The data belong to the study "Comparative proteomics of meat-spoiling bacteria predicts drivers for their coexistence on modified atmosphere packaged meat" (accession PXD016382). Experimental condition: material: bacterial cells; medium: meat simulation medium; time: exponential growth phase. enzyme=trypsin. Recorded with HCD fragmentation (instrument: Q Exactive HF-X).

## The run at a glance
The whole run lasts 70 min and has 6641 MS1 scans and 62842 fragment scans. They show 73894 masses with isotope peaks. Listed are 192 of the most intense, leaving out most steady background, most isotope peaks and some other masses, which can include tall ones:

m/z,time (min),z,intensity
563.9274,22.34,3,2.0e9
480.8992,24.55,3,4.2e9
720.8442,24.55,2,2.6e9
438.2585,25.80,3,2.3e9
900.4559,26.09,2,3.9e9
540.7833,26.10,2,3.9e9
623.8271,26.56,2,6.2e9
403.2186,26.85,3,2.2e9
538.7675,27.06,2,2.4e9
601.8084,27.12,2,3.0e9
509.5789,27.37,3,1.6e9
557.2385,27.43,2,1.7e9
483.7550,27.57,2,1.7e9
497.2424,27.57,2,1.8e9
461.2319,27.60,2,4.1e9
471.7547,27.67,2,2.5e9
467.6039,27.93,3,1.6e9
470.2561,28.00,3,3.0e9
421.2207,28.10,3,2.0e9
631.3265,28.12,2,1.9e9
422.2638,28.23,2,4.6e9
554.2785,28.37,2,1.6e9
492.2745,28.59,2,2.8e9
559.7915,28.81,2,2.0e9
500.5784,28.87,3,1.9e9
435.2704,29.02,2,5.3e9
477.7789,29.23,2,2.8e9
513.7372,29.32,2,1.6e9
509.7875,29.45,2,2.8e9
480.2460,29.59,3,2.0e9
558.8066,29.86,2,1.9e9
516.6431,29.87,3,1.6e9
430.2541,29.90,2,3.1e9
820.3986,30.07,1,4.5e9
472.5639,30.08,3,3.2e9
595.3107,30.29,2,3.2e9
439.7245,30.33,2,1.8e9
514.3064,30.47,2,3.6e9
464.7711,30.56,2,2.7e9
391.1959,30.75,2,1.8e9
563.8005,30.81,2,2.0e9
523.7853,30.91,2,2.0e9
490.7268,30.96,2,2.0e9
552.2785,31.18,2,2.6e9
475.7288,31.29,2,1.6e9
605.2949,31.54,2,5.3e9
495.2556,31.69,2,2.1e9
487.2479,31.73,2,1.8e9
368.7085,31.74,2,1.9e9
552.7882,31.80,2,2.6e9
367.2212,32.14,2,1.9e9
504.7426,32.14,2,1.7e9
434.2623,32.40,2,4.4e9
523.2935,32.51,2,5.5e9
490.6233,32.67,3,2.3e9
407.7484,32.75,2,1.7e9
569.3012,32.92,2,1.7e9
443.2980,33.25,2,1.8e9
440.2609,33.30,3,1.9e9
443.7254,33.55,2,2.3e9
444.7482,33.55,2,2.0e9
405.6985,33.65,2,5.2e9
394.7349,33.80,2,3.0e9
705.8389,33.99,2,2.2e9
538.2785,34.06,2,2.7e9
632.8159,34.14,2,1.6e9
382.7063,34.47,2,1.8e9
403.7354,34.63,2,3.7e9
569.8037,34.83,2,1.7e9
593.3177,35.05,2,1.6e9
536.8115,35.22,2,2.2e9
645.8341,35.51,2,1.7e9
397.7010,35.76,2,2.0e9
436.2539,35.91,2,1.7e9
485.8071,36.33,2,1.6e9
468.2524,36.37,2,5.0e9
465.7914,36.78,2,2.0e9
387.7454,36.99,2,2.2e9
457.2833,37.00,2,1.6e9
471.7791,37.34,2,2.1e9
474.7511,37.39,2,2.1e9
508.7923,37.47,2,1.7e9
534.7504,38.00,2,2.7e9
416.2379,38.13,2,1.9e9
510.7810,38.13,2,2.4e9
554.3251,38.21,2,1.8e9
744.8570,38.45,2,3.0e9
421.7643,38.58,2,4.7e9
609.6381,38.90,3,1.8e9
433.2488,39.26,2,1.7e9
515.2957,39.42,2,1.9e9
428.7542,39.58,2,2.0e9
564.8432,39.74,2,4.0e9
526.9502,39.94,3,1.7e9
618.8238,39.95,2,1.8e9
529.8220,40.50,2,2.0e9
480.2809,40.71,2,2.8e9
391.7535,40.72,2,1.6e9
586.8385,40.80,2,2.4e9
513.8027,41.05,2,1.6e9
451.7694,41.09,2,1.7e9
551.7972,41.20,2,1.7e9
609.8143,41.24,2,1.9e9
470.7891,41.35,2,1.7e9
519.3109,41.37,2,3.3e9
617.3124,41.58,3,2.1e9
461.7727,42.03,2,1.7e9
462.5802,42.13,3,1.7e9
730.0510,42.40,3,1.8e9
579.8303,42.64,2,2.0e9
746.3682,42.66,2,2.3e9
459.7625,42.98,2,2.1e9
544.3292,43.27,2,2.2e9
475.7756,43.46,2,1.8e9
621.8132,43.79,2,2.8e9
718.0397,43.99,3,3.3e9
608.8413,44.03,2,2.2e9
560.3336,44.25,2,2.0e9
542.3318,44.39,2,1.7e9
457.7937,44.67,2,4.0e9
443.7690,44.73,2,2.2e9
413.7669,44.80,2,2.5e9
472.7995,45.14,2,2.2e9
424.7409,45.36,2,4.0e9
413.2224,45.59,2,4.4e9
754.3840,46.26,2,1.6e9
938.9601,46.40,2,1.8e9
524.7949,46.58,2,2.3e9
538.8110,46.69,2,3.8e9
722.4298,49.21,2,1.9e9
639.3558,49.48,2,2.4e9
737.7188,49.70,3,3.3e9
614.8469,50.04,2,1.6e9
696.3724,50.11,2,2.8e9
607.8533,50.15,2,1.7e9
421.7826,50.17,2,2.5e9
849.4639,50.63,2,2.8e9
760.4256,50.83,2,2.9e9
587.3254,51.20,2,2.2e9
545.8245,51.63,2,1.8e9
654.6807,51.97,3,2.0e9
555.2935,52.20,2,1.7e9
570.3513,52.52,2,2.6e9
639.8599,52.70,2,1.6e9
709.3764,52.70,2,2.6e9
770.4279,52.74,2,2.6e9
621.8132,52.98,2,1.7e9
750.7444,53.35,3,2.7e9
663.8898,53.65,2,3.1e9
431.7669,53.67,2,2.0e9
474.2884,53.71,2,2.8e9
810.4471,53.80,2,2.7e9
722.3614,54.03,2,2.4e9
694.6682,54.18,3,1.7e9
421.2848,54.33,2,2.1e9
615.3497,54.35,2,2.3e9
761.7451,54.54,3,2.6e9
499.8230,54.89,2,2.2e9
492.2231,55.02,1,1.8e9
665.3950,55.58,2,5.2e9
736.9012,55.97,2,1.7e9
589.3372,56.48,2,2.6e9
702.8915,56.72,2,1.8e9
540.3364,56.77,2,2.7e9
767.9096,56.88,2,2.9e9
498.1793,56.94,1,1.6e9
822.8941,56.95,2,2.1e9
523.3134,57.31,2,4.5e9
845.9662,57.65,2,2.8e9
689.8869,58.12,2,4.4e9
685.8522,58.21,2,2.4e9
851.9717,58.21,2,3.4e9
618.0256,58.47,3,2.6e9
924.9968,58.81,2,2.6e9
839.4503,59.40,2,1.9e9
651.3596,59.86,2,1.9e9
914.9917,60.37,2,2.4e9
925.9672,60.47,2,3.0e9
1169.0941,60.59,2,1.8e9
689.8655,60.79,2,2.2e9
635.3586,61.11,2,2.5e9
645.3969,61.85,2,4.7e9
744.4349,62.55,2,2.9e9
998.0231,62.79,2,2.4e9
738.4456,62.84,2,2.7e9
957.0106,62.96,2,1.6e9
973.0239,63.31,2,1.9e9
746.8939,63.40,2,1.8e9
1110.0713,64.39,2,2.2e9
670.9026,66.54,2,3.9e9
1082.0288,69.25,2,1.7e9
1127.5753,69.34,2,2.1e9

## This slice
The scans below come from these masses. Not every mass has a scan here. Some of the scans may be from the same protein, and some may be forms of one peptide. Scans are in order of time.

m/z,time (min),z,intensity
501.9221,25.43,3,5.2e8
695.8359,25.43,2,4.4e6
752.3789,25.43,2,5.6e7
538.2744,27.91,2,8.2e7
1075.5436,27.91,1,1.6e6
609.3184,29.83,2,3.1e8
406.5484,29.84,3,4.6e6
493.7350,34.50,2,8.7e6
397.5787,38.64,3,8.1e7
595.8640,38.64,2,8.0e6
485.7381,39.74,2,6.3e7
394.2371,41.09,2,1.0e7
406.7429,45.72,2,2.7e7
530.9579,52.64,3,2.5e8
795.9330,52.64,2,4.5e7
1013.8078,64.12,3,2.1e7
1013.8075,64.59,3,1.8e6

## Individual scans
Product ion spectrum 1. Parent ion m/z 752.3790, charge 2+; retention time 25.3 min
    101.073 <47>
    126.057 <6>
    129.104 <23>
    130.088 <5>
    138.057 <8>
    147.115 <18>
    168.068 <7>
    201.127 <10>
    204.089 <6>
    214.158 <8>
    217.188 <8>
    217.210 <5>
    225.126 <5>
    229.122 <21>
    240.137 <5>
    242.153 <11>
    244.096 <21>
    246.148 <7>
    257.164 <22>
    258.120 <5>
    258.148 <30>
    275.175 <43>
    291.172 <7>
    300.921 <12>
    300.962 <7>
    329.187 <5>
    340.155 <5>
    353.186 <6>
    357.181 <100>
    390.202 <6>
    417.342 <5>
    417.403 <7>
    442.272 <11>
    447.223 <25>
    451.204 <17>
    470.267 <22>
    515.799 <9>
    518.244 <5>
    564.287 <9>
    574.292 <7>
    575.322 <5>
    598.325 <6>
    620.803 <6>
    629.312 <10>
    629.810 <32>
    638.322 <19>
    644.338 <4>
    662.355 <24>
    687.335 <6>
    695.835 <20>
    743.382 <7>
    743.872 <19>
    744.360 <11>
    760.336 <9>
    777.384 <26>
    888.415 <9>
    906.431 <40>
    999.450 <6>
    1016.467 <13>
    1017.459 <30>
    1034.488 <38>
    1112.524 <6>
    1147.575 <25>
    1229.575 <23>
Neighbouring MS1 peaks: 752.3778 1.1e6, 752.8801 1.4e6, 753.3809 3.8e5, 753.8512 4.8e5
Proposed sequence: LDQLQEDSKGDQK
Probability: 99%
Annotation: 147.115 -> y_1; 275.175 -> y_2; 390.202 -> y_3; 447.223 -> y_4; 575.322 -> y_5; 662.355 -> y_6; 777.384 -> y_7; 906.431 -> y_8; 1034.488 -> y_9; 1147.575 -> y_10; 574.292 -> y_10^2; 638.322 -> y_11^2; 695.835 -> y_12^2; 229.122 -> b_2; 357.181 -> b_3; 470.267 -> b_4; 598.325 -> b_5; 1229.575 -> b_11; 129.104 -> y_1-H2O; 130.088 -> y_1-NH3; 257.164 -> y_2-H2O; 258.148 -> y_2-NH3; 644.338 -> y_6-H2O; 888.415 -> y_8-H2O; 1017.459 -> y_9-NH3; 629.312 -> y_11-H2O^2; 629.810 -> y_11-NH3^2; 340.155 -> b_3-NH3; 201.127 -> a_2; 329.187 -> a_3; 442.272 -> a_4; 214.158 -> int QL-CO; 242.153 -> int QL; 244.096 -> int DQ; 101.073 -> immonium Q

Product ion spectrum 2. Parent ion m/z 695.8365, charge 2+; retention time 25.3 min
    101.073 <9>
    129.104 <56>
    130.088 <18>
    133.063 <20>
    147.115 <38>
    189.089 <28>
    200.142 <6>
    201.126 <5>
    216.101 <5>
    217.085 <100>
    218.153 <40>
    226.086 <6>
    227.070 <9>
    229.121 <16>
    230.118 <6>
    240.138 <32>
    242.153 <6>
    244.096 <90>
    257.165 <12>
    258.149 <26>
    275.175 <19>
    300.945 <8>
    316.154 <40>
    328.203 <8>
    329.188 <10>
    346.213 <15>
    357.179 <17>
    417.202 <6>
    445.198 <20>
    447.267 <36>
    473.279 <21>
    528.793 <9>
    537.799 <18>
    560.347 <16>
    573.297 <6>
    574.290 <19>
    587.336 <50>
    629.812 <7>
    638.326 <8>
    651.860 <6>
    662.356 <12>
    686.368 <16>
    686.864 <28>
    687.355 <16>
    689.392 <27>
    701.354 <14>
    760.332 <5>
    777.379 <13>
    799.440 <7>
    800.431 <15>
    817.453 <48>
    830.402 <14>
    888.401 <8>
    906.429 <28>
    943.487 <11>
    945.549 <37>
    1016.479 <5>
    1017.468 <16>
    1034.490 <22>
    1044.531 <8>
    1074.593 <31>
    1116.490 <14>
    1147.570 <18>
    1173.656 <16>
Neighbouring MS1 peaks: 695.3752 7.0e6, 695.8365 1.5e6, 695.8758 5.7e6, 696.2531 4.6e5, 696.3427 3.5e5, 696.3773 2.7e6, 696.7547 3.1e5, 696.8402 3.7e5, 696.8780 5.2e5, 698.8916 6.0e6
Against scan 1, the neutral mass is about 113.09 Da lighter. The two peak together, so the shorter may have broken off the longer in the ion source. The peaks in common include that scan's y_2, y_6, y_7, y_8, y_9, y_10, y_10^2 and y_11^2. Shifted by that mass: that scan's b_3 to 244.096 (b_2 here), b_4 to 357.179 (b_3 here), b_11 to 1116.490 (b_10 here).
Proposed sequence: DQLQEDSKGDQK
Probability: 99%
Annotation: 147.115 -> y_1; 275.175 -> y_2; 662.356 -> y_6; 777.379 -> y_7; 906.429 -> y_8; 1034.490 -> y_9; 1147.570 -> y_10; 574.290 -> y_10^2; 638.326 -> y_11^2; 244.096 -> b_2; 357.179 -> b_3; 1116.490 -> b_10; 129.104 -> y_1-H2O; 130.088 -> y_1-NH3; 257.165 -> y_2-H2O; 258.149 -> y_2-NH3; 1016.479 -> y_9-H2O; 1017.468 -> y_9-NH3; 629.812 -> y_11-NH3^2; 226.086 -> b_2-H2O; 227.070 -> b_2-NH3; 216.101 -> a_2; 329.188 -> a_3; 101.073 -> immonium Q

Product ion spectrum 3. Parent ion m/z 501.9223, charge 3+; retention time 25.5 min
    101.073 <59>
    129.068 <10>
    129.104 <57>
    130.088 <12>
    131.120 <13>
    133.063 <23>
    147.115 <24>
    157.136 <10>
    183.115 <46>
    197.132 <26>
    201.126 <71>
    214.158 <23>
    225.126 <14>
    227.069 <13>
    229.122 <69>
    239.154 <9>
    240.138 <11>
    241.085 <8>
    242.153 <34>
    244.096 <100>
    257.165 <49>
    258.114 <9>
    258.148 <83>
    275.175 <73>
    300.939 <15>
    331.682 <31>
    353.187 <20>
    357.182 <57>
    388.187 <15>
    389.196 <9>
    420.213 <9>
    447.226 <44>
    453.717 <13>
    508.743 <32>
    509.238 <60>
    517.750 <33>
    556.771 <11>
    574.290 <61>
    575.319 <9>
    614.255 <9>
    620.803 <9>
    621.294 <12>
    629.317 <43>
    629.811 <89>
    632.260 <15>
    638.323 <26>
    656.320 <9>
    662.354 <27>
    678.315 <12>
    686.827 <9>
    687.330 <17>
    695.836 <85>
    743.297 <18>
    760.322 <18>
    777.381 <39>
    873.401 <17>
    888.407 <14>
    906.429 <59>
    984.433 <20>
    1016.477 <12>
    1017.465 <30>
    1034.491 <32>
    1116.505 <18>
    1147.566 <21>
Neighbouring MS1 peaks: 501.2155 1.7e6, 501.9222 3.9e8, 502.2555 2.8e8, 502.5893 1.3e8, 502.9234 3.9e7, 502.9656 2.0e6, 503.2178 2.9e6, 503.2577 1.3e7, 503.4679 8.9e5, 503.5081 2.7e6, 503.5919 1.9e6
The same neutral mass as scan 1, in a different charge state and at about the same time. The peaks in common include scan 1's y_6, y_7, y_8, y_9, y_10, y_10^2, y_11^2 and y_12^2.
Proposed sequence: LDQLQEDSKGDQK
Probability: 99%
Annotation: 147.115 -> y_1; 275.175 -> y_2; 447.226 -> y_4; 575.319 -> y_5; 662.354 -> y_6; 331.682 -> y_6^2; 777.381 -> y_7; 389.196 -> y_7^2; 906.429 -> y_8; 453.717 -> y_8^2; 1034.491 -> y_9; 517.750 -> y_9^2; 1147.566 -> y_10; 574.290 -> y_10^2; 638.323 -> y_11^2; 695.836 -> y_12^2; 229.122 -> b_2; 357.182 -> b_3; 129.104 -> y_1-H2O; 130.088 -> y_1-NH3; 257.165 -> y_2-H2O; 258.148 -> y_2-NH3; 1016.477 -> y_9-H2O; 1017.465 -> y_9-NH3; 508.743 -> y_9-H2O^2; 509.238 -> y_9-NH3^2; 629.317 -> y_11-H2O^2; 629.811 -> y_11-NH3^2; 686.827 -> y_12-H2O^2; 201.126 -> a_2; 214.158 -> int QL-CO; 242.153 -> int QL; 244.096 -> int DQ; 258.114 -> int QE; 388.187 -> int DSKG; 101.073 -> immonium Q

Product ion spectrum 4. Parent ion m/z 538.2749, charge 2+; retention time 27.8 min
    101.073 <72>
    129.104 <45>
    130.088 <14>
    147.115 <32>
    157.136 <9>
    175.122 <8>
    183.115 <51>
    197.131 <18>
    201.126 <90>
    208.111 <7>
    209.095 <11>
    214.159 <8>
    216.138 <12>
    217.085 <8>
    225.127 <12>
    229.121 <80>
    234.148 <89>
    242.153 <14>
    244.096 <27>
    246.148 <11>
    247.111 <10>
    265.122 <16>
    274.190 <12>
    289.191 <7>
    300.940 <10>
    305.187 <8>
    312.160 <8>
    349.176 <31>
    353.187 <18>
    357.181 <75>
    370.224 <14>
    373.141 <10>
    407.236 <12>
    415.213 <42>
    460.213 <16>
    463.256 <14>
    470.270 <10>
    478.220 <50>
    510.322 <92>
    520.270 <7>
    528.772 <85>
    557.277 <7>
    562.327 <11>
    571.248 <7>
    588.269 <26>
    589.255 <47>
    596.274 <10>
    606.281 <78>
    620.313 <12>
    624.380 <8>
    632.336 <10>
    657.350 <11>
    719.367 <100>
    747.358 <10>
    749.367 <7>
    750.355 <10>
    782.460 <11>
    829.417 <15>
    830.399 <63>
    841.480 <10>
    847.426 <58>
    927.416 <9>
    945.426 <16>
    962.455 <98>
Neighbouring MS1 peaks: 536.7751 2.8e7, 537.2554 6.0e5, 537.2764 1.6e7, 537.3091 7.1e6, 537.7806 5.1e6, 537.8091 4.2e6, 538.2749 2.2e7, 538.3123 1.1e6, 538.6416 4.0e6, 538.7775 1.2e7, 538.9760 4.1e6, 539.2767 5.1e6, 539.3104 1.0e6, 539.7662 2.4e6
Against scan 1, the neutral mass is about 428.21 Da lighter. Shared peaks include scan 1's b_2, b_3, b_4 and y_1. Moved by the same mass: scan 1's y_6 to 234.148 (y_2 here), y_7 to 349.176 (y_3 here), y_8 to 478.220 (y_4 here), y_9 to 606.281 (y_5 here), y_10 to 719.367 (y_6 here).
Proposed sequence: LDQLQEDSK
Probability: 99%
Annotation: 147.115 -> y_1; 234.148 -> y_2; 349.176 -> y_3; 478.220 -> y_4; 606.281 -> y_5; 719.367 -> y_6; 847.426 -> y_7; 962.455 -> y_8; 229.121 -> b_2; 357.181 -> b_3; 470.270 -> b_4; 129.104 -> y_1-H2O; 130.088 -> y_1-NH3; 216.138 -> y_2-H2O; 460.213 -> y_4-H2O; 588.269 -> y_5-H2O; 589.255 -> y_5-NH3; 829.417 -> y_7-H2O; 830.399 -> y_7-NH3; 415.213 -> y_7-H2O^2; 945.426 -> y_8-NH3; 201.126 -> a_2; 214.159 -> int QL-CO; 242.153 -> int QL; 244.096 -> int DQ; 373.141 -> int QED; 101.073 -> immonium Q

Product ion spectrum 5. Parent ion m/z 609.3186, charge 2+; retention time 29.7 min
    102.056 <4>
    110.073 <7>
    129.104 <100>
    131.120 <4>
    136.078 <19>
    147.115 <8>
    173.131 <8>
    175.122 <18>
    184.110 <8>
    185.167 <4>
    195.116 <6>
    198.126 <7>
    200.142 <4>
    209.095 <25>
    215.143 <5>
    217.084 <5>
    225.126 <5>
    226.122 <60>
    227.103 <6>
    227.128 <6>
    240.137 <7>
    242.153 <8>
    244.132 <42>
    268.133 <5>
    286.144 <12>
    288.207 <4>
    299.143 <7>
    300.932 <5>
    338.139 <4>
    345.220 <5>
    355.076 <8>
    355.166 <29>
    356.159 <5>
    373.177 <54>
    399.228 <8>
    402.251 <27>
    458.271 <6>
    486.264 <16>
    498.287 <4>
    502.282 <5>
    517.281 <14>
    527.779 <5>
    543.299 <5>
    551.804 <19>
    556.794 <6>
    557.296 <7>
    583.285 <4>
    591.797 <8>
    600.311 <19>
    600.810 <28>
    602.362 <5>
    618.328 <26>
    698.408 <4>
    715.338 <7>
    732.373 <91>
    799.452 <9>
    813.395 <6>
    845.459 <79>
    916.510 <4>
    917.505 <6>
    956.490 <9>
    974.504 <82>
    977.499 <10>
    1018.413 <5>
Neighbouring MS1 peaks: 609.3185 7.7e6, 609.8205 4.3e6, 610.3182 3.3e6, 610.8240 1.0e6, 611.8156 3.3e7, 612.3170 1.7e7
Proposed sequence: DKEINTDNLR
Probability: 99%
Annotation: 175.122 -> y_1; 288.207 -> y_2; 402.251 -> y_3; 517.281 -> y_4; 618.328 -> y_5; 732.373 -> y_6; 845.459 -> y_7; 974.504 -> y_8; 551.804 -> y_9^2; 244.132 -> b_2; 373.177 -> b_3; 486.264 -> b_4; 956.490 -> y_8-H2O; 226.122 -> b_2-H2O; 227.103 -> b_2-NH3; 355.166 -> b_3-H2O; 583.285 -> b_5-NH3; 600.311 -> precursor-H2O^2; 600.810 -> precursor-NH3^2; 217.084 -> int TD; 102.056 -> immonium E

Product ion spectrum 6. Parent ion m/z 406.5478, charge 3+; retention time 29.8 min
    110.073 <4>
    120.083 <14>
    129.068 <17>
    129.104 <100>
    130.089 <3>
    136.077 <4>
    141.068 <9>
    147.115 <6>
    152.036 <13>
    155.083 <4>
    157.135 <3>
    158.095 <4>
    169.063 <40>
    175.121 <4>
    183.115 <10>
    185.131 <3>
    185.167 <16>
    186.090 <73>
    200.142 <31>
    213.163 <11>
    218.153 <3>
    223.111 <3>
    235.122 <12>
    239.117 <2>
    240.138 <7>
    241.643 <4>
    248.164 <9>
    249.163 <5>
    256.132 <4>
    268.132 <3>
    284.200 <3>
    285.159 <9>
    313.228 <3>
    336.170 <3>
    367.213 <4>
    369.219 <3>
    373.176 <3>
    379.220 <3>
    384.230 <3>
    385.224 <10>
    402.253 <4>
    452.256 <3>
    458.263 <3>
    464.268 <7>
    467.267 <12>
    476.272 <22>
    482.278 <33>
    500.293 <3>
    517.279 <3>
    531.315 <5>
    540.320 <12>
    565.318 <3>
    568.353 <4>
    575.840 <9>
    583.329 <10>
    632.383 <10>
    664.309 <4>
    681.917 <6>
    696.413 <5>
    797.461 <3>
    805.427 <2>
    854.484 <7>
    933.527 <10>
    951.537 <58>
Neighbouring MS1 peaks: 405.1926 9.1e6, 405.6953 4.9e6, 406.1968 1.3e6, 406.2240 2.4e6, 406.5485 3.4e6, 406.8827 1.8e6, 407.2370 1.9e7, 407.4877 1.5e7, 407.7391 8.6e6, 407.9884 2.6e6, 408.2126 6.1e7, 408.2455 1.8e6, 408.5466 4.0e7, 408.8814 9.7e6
The same neutral mass as scan 5, at another charge and at about the same time. The peaks in common include scan 5's b_3, y_1, y_3 and y_4.
Proposed sequence: DKEINTDNLR
Probability: 90%
Annotation: 175.121 -> y_1; 402.253 -> y_3; 517.279 -> y_4; 373.176 -> b_3; 158.095 -> y_1-NH3; 385.224 -> y_3-NH3; 235.122 -> b_4-NH3^2

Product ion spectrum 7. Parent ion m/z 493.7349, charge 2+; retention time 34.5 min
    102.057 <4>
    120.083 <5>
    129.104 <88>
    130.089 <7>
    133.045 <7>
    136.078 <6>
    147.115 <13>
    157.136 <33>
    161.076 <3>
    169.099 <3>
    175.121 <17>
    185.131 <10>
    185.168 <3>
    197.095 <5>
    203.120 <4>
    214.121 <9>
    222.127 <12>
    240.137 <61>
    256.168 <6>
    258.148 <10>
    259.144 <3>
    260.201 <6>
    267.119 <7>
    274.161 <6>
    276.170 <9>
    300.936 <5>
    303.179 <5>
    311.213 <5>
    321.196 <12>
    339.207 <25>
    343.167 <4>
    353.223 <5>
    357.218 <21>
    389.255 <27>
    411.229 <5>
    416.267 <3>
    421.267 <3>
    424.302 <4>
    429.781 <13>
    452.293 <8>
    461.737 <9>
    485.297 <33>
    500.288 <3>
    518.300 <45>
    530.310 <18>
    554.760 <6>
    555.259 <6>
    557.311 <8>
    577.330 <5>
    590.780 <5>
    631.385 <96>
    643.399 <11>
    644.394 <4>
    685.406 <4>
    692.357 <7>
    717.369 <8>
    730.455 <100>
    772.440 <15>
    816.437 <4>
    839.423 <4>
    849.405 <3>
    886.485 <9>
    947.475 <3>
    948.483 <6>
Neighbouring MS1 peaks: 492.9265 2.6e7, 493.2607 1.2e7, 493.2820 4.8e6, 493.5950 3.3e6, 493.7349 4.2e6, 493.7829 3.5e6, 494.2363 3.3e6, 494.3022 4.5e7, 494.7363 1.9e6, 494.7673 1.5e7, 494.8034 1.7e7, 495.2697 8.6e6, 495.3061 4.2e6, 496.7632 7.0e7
Proposed sequence: M[Oxidation]FDSTELK
Probability: 90%
Annotation: 147.115 -> y_1; 260.201 -> y_2; 577.330 -> y_5; 692.357 -> y_6; 839.423 -> y_7; 129.104 -> y_1-H2O; 130.089 -> y_1-NH3; 267.119 -> a_2; 461.737 -> precursor-CH4SO^2; 102.057 -> immonium E; 120.083 -> immonium F
Likely co-fragmented peptide: VNELNIQR, 2+, precursor 493.28. Ions: 175.121 -> y_1; 214.121 -> b_2; 303.179 -> y_2; 343.167 -> b_3; 416.267 -> y_3; 530.310 -> y_4; 643.399 -> y_5; 772.440 -> y_6; 886.485 -> y_7

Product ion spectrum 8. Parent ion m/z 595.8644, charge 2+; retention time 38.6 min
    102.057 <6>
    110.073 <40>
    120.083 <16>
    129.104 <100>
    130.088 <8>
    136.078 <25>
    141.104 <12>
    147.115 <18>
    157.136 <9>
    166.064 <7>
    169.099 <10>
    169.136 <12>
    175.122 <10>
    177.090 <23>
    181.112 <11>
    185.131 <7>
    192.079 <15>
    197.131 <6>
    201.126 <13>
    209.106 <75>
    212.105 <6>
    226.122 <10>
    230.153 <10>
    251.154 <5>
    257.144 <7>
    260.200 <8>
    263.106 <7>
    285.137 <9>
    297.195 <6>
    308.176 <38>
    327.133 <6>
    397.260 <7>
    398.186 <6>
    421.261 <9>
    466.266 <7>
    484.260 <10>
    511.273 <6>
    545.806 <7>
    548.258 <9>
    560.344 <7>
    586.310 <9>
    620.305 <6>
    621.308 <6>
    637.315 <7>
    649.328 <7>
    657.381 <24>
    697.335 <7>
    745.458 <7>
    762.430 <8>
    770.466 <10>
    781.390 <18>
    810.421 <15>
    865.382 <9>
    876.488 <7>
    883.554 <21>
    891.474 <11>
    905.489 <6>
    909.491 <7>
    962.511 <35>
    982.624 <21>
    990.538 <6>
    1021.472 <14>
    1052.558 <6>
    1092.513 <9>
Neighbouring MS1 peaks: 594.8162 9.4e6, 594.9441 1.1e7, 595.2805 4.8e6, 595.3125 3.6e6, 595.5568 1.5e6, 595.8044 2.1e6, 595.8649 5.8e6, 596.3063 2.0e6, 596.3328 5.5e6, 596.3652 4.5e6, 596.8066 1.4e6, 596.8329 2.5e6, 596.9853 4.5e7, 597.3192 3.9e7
Proposed sequence: AHVILPYHIK
Probability: 99%
Annotation: 147.115 -> y_1; 260.200 -> y_2; 397.260 -> y_3; 657.381 -> y_5; 770.466 -> y_6; 883.554 -> y_7; 982.624 -> y_8; 560.344 -> y_9^2; 209.106 -> b_2; 308.176 -> b_3; 421.261 -> b_4; 466.266 -> b_8^2; 129.104 -> y_1-H2O; 130.088 -> y_1-NH3; 181.112 -> a_2; 398.186 -> int PYH; 511.273 -> int LPYH; 110.073 -> immonium H; 136.078 -> immonium Y

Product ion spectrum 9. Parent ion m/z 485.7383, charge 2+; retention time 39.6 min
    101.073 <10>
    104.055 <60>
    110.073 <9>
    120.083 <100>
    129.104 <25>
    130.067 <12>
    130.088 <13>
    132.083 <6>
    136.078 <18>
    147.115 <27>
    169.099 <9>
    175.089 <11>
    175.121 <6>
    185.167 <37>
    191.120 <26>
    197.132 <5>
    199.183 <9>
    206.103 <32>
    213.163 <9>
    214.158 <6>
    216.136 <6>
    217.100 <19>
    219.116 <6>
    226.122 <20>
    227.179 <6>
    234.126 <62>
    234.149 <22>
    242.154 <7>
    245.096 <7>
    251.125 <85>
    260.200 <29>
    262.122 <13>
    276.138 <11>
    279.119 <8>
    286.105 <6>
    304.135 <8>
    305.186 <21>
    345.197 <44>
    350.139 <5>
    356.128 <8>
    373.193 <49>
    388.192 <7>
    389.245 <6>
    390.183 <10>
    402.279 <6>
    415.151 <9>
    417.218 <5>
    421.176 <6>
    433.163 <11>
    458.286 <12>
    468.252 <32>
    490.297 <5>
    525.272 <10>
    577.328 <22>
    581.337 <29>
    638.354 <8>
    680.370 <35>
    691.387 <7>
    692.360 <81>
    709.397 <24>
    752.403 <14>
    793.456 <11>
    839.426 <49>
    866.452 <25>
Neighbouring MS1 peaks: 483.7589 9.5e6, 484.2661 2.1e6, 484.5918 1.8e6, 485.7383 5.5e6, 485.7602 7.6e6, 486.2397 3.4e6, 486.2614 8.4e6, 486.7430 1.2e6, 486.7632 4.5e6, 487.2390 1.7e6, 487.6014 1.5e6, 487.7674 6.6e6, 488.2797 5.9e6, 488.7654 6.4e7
Compared with scan 7, this peptide measures about 15.99 Da lighter. The peaks in common include that scan's y_1, y_2, y_5, y_6 and y_7.
Proposed sequence: MFDSTELK
Probability: 99%
Annotation: 147.115 -> y_1; 260.200 -> y_2; 389.245 -> y_3; 490.297 -> y_4; 577.328 -> y_5; 692.360 -> y_6; 839.426 -> y_7; 279.119 -> b_2; 129.104 -> y_1-H2O; 130.088 -> y_1-NH3; 251.125 -> a_2; 350.139 -> int FDS; 433.163 -> int DSTE; 104.055 -> immonium M; 120.083 -> immonium F
Likely co-fragmented peptide: NFQIYASK, 2+, precursor 485.76. Ions: 234.149 -> y_2; 262.122 -> b_2; 305.186 -> y_3; 390.183 -> b_3; 468.252 -> y_4; 581.337 -> y_5; 709.397 -> y_6

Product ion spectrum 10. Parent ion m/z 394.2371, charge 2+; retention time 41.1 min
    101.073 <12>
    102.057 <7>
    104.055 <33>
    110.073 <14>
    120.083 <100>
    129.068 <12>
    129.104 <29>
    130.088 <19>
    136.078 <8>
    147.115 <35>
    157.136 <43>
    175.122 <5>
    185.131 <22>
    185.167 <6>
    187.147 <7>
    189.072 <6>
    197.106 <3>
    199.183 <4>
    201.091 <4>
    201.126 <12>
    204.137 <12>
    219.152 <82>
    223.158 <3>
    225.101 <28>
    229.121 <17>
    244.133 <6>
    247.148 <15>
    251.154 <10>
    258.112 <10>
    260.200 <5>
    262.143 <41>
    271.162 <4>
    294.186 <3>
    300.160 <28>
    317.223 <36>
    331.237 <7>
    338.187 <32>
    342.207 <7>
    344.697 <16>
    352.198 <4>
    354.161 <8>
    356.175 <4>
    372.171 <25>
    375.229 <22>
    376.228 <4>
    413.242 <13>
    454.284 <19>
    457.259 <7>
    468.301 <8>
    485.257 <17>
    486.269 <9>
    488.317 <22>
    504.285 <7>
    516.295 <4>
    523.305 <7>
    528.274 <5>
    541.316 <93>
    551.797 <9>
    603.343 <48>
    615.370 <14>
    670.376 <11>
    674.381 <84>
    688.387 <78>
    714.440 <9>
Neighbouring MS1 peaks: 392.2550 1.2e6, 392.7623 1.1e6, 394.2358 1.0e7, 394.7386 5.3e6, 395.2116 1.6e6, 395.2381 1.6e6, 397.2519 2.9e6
Proposed sequence: IADLLDK
Probability: 99%
Annotation: 147.115 -> y_1; 262.143 -> y_2; 375.229 -> y_3; 488.317 -> y_4; 603.343 -> y_5; 674.381 -> y_6; 185.131 -> b_2; 300.160 -> b_3; 413.242 -> b_4; 129.104 -> y_1-H2O; 130.088 -> y_1-NH3; 244.133 -> y_2-H2O; 157.136 -> a_2; 342.207 -> int DLL

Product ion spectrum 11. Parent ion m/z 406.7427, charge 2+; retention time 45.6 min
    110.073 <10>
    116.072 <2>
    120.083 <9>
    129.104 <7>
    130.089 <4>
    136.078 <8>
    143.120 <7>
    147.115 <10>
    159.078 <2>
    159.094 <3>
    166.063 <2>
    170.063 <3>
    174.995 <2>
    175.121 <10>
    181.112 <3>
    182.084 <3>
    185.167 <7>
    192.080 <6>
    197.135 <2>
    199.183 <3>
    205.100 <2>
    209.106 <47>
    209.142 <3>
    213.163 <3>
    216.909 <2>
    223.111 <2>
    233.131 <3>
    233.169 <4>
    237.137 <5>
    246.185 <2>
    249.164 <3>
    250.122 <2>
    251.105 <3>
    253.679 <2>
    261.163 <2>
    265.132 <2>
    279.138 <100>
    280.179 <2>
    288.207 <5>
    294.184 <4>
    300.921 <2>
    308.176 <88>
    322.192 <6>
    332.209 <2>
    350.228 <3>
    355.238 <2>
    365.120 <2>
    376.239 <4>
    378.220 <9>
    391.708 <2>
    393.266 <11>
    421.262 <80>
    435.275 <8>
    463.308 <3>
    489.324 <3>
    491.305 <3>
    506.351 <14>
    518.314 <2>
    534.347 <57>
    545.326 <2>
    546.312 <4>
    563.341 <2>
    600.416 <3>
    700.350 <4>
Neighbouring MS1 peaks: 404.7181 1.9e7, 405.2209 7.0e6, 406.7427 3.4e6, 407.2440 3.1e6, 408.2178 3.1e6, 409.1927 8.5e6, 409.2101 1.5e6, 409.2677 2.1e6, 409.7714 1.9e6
Against scan 8, the neutral mass is about 378.24 Da lighter. Recurring here: scan 8's b_2, b_3 and b_4. Shifted by that mass: scan 8's y_5 to 279.138 (y_2 here).
Proposed sequence: AHVILPY
Probability: 90%
Annotation: 182.084 -> y_1; 279.138 -> y_2; 209.106 -> b_2; 308.176 -> b_3; 421.262 -> b_4; 534.347 -> b_5; 181.112 -> a_2; 280.179 -> a_3; 393.266 -> a_4; 506.351 -> a_5; 185.167 -> int VI-CO; 209.142 -> int HV-CO; 213.163 -> int VI; 237.137 -> int HV; 463.308 -> int HVIL; 110.073 -> immonium H; 136.078 -> immonium Y

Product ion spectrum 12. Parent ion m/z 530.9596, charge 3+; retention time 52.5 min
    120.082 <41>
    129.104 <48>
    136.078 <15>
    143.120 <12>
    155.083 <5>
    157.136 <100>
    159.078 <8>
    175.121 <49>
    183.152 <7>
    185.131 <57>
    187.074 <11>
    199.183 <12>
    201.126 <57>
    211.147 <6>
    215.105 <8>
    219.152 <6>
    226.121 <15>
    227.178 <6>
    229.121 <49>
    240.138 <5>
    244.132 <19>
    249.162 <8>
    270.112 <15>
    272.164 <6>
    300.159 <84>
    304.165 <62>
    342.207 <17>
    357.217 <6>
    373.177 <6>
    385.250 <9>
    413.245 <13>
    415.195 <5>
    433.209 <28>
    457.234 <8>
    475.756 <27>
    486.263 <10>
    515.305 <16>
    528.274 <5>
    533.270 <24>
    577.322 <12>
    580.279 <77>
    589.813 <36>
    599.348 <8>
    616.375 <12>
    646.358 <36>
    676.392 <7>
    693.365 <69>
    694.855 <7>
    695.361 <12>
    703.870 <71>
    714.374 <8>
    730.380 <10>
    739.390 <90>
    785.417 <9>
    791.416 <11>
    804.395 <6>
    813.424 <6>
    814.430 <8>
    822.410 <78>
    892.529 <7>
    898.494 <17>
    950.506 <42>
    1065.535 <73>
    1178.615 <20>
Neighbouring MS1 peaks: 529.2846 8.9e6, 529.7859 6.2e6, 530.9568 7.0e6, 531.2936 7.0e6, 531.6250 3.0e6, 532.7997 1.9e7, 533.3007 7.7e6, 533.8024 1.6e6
Compared with scan 10, this peptide measures about 803.40 Da heavier. Recurring here: scan 10's b_2, b_3 and b_4. Shifted by that mass: scan 10's y_1 to 950.506 (y_7 here), y_2 to 1065.535 (y_8 here), y_3 to 1178.615 (y_9 here).
Proposed sequence: IADLLDKEIFEER
Probability: 99%
Annotation: 175.121 -> y_1; 304.165 -> y_2; 433.209 -> y_3; 580.279 -> y_4; 693.365 -> y_5; 822.410 -> y_6; 950.506 -> y_7; 475.756 -> y_7^2; 1065.535 -> y_8; 533.270 -> y_8^2; 1178.615 -> y_9; 589.813 -> y_9^2; 646.358 -> y_10^2; 703.870 -> y_11^2; 739.390 -> y_12^2; 185.131 -> b_2; 300.159 -> b_3; 413.245 -> b_4; 898.494 -> b_8; 415.195 -> y_3-H2O; 804.395 -> y_6-H2O; 695.361 -> y_11-NH3^2; 730.380 -> y_12-H2O^2; 157.136 -> a_2; 272.164 -> a_3; 385.250 -> a_4; 159.078 -> int AD-CO; 187.074 -> int AD; 199.183 -> int LL-CO; 201.126 -> int DL-CO; 227.178 -> int LL; 229.121 -> int DL; 244.132 -> int DK; 342.207 -> int DLL; 357.217 -> int LDK; 373.177 -> int DKE; 457.234 -> int DLLD; 486.263 -> int LDKE; 120.082 -> immonium F

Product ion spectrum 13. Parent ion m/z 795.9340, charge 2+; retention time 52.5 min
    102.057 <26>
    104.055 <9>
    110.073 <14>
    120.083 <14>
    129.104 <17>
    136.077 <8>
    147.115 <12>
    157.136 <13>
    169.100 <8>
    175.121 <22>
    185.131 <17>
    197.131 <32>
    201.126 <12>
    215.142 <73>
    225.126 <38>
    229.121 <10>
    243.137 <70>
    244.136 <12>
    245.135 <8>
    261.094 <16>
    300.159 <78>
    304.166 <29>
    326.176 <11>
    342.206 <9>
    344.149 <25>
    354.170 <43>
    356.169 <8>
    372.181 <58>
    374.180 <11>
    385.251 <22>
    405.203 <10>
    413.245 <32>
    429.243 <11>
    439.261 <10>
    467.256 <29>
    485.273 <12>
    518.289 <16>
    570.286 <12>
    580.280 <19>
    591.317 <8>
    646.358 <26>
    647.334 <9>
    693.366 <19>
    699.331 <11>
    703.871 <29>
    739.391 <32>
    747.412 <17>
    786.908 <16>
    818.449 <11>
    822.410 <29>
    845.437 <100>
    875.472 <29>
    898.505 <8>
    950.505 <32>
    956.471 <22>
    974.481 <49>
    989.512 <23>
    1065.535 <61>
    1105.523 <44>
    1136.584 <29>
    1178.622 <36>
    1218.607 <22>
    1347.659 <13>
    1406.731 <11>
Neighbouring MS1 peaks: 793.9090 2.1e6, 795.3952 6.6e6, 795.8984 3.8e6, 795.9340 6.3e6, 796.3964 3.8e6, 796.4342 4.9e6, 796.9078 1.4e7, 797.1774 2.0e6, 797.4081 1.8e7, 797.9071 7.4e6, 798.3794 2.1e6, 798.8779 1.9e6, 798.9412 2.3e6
The same neutral mass as scan 12, in a different charge state and at about the same time. The peaks in common include that scan's y_5, y_6, y_7, y_8, y_9, y_10^2, y_11^2 and y_12^2.
Proposed sequence: IADLLDKEIFEER
Probability: 99%
Annotation: 175.121 -> y_1; 304.166 -> y_2; 580.280 -> y_4; 693.366 -> y_5; 822.410 -> y_6; 950.505 -> y_7; 1065.535 -> y_8; 1178.622 -> y_9; 646.358 -> y_10^2; 1406.731 -> y_11; 703.871 -> y_11^2; 739.391 -> y_12^2; 185.131 -> b_2; 300.159 -> b_3; 413.245 -> b_4; 898.505 -> b_8; 157.136 -> a_2; 385.251 -> a_4; 342.206 -> int DLL; 102.057 -> immonium E; 120.083 -> immonium F
Likely co-fragmented peptide: ELELMEPTELEEK, 2+, precursor 795.39. Ions: 147.115 -> y_1; 243.137 -> b_2; 372.181 -> b_3; 405.203 -> y_3; 518.289 -> y_4; 647.334 -> y_5; 845.437 -> y_7; 974.481 -> y_8; 1105.523 -> y_9; 1218.607 -> y_10; 1347.659 -> y_11

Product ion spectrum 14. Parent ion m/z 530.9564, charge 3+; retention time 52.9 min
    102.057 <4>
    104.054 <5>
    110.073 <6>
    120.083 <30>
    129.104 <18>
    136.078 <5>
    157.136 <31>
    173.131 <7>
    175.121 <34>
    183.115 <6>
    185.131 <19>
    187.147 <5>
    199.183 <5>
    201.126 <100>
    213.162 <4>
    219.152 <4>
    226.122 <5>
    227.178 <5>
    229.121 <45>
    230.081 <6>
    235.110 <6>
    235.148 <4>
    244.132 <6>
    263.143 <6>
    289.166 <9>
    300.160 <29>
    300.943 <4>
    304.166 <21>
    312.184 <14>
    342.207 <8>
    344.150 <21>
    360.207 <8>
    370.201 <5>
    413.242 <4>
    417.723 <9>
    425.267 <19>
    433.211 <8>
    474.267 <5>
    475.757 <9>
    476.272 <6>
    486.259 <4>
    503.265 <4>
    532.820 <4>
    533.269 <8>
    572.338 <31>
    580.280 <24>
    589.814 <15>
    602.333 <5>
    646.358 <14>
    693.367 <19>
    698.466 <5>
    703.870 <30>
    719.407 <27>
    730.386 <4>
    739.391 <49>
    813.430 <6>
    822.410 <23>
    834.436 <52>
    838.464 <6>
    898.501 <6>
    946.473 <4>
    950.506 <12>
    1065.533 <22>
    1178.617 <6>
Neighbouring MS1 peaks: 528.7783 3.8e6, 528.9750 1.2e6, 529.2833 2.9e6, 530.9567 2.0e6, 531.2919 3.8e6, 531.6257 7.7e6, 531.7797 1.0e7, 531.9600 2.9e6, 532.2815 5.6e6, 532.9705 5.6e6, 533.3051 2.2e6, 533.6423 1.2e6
Same neutral mass as scan 13, at another charge and at about the same time. The peaks in common include scan 13's y_5, y_6, y_7, y_8, y_9, y_10^2, y_11^2 and y_12^2.
Proposed sequence: IADLLDKEIFEER
Probability: 99%
Annotation: 175.121 -> y_1; 304.166 -> y_2; 433.211 -> y_3; 580.280 -> y_4; 693.367 -> y_5; 822.410 -> y_6; 950.506 -> y_7; 475.757 -> y_7^2; 1065.533 -> y_8; 533.269 -> y_8^2; 1178.617 -> y_9; 589.814 -> y_9^2; 646.358 -> y_10^2; 703.870 -> y_11^2; 739.391 -> y_12^2; 185.131 -> b_2; 300.160 -> b_3; 413.242 -> b_4; 898.501 -> b_8; 730.386 -> y_12-H2O^2; 157.136 -> a_2; 199.183 -> int LL-CO; 227.178 -> int LL; 244.132 -> int DK; 342.207 -> int DLL; 486.259 -> int LDKE; 102.057 -> immonium E; 120.083 -> immonium F
Likely co-fragmented peptide: DLDFFIHR, 2+, precursor 531.78. Ions: 229.121 -> b_2; 312.184 -> y_2; 344.150 -> b_3; 425.267 -> y_3; 572.338 -> y_4; 719.407 -> y_5; 834.436 -> y_6

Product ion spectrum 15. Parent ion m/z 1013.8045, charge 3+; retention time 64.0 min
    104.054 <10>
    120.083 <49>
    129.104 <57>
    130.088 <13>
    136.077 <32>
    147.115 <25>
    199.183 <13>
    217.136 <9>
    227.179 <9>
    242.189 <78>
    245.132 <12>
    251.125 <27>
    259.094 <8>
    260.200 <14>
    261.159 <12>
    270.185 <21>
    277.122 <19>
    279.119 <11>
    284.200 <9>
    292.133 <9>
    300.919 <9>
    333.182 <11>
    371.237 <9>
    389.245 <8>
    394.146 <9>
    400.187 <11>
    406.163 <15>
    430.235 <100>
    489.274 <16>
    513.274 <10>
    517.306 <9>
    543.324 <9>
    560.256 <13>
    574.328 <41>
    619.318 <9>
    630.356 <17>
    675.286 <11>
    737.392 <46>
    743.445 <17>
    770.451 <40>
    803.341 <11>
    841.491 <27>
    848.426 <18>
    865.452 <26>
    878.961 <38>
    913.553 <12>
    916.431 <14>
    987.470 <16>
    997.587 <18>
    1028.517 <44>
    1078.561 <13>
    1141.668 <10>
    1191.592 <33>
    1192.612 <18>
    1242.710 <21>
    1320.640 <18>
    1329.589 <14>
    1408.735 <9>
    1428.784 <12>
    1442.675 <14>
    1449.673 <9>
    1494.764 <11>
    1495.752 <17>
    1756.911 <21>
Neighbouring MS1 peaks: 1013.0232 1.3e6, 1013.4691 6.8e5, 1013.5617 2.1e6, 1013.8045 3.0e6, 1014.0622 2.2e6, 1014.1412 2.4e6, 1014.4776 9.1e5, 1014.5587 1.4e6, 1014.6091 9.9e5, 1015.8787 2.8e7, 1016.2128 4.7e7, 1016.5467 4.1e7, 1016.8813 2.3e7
Proposed sequence: MFDSTELKFDDIFEEYYQYGQELK picked at isotope +1
Probability: 99%
Annotation: 147.115 -> y_1; 260.200 -> y_2; 389.245 -> y_3; 517.306 -> y_4; 574.328 -> y_5; 737.392 -> y_6; 865.452 -> y_7; 1028.517 -> y_8; 1191.592 -> y_9; 1320.640 -> y_10; 1449.673 -> y_11; 279.119 -> b_2; 394.146 -> b_3; 1329.589 -> b_11; 1442.675 -> b_12; 129.104 -> y_1-H2O; 130.088 -> y_1-NH3; 242.189 -> y_2-H2O; 371.237 -> y_3-H2O; 848.426 -> y_7-NH3; 251.125 -> a_2; 406.163 -> int FEE; 104.054 -> immonium M; 120.083 -> immonium F; 136.077 -> immonium Y

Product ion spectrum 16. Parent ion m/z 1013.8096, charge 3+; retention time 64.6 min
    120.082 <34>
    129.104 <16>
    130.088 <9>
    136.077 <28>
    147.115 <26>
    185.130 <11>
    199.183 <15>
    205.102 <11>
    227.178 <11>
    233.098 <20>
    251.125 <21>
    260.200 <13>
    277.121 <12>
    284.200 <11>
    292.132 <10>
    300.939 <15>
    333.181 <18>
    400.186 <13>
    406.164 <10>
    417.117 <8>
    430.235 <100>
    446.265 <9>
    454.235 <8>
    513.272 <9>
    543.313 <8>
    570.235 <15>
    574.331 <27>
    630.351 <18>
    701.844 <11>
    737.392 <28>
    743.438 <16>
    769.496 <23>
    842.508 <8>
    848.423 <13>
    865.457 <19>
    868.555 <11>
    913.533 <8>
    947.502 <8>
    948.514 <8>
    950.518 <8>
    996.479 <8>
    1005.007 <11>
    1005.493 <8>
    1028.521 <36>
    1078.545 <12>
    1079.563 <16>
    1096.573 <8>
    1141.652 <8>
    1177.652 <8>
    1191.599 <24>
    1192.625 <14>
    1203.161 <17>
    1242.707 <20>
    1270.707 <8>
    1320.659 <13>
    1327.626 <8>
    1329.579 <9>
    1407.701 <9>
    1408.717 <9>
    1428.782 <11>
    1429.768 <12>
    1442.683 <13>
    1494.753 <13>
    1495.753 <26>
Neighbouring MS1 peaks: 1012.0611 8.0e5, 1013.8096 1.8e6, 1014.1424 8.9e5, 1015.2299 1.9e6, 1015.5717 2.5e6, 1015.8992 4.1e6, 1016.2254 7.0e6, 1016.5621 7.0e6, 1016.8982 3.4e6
Proposed sequence: MFDSTELKFDDIFEEYYQYGQELK picked at isotope +1
Probability: 90%
Annotation: 147.115 -> y_1; 260.200 -> y_2; 574.331 -> y_5; 737.392 -> y_6; 865.457 -> y_7; 1028.521 -> y_8; 1329.579 -> b_11; 1442.683 -> b_12; 129.104 -> y_1-H2O; 130.088 -> y_1-NH3; 848.423 -> y_7-NH3; 251.125 -> a_2; 406.164 -> int FEE; 120.082 -> immonium F; 136.077 -> immonium Y

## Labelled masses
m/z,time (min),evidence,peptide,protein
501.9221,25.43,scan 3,LDQLQEDSKGDQK,purA
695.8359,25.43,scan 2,DQLQEDSKGDQK,purA
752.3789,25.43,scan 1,LDQLQEDSKGDQK,purA
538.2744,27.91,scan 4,LDQLQEDSK,purA
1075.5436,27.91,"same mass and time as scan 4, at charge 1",LDQLQEDSK,purA
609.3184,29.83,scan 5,DKEINTDNLR,purA
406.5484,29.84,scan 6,DKEINTDNLR,purA
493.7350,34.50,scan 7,M[Oxidation]FDSTELK,purA
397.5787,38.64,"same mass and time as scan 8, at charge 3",AHVILPYHIK,purA
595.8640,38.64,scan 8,AHVILPYHIK,purA
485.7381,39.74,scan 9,MFDSTELK,purA
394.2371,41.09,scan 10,IADLLDK,purA
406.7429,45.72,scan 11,AHVILPY,purA
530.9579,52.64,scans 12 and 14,IADLLDKEIFEER,purA
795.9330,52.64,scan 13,IADLLDKEIFEER,purA
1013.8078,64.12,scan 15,MFDSTELKFDDIFEEYYQYGQELK picked at isotope +1,purA
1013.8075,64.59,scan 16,MFDSTELKFDDIFEEYYQYGQELK picked at isotope +1,purA

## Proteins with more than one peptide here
- Scans 1, 2, 3, 4, 5, 6, 7, 8, 9, 10, 11, 12, 13, 14, 15 and 16: 10 peptides of Adenylosuccinate synthetase (purA, A0AAW9K7M9). These scans cover residues 88-97, 102-124, 147-159 and 174-197 of its 430 residues.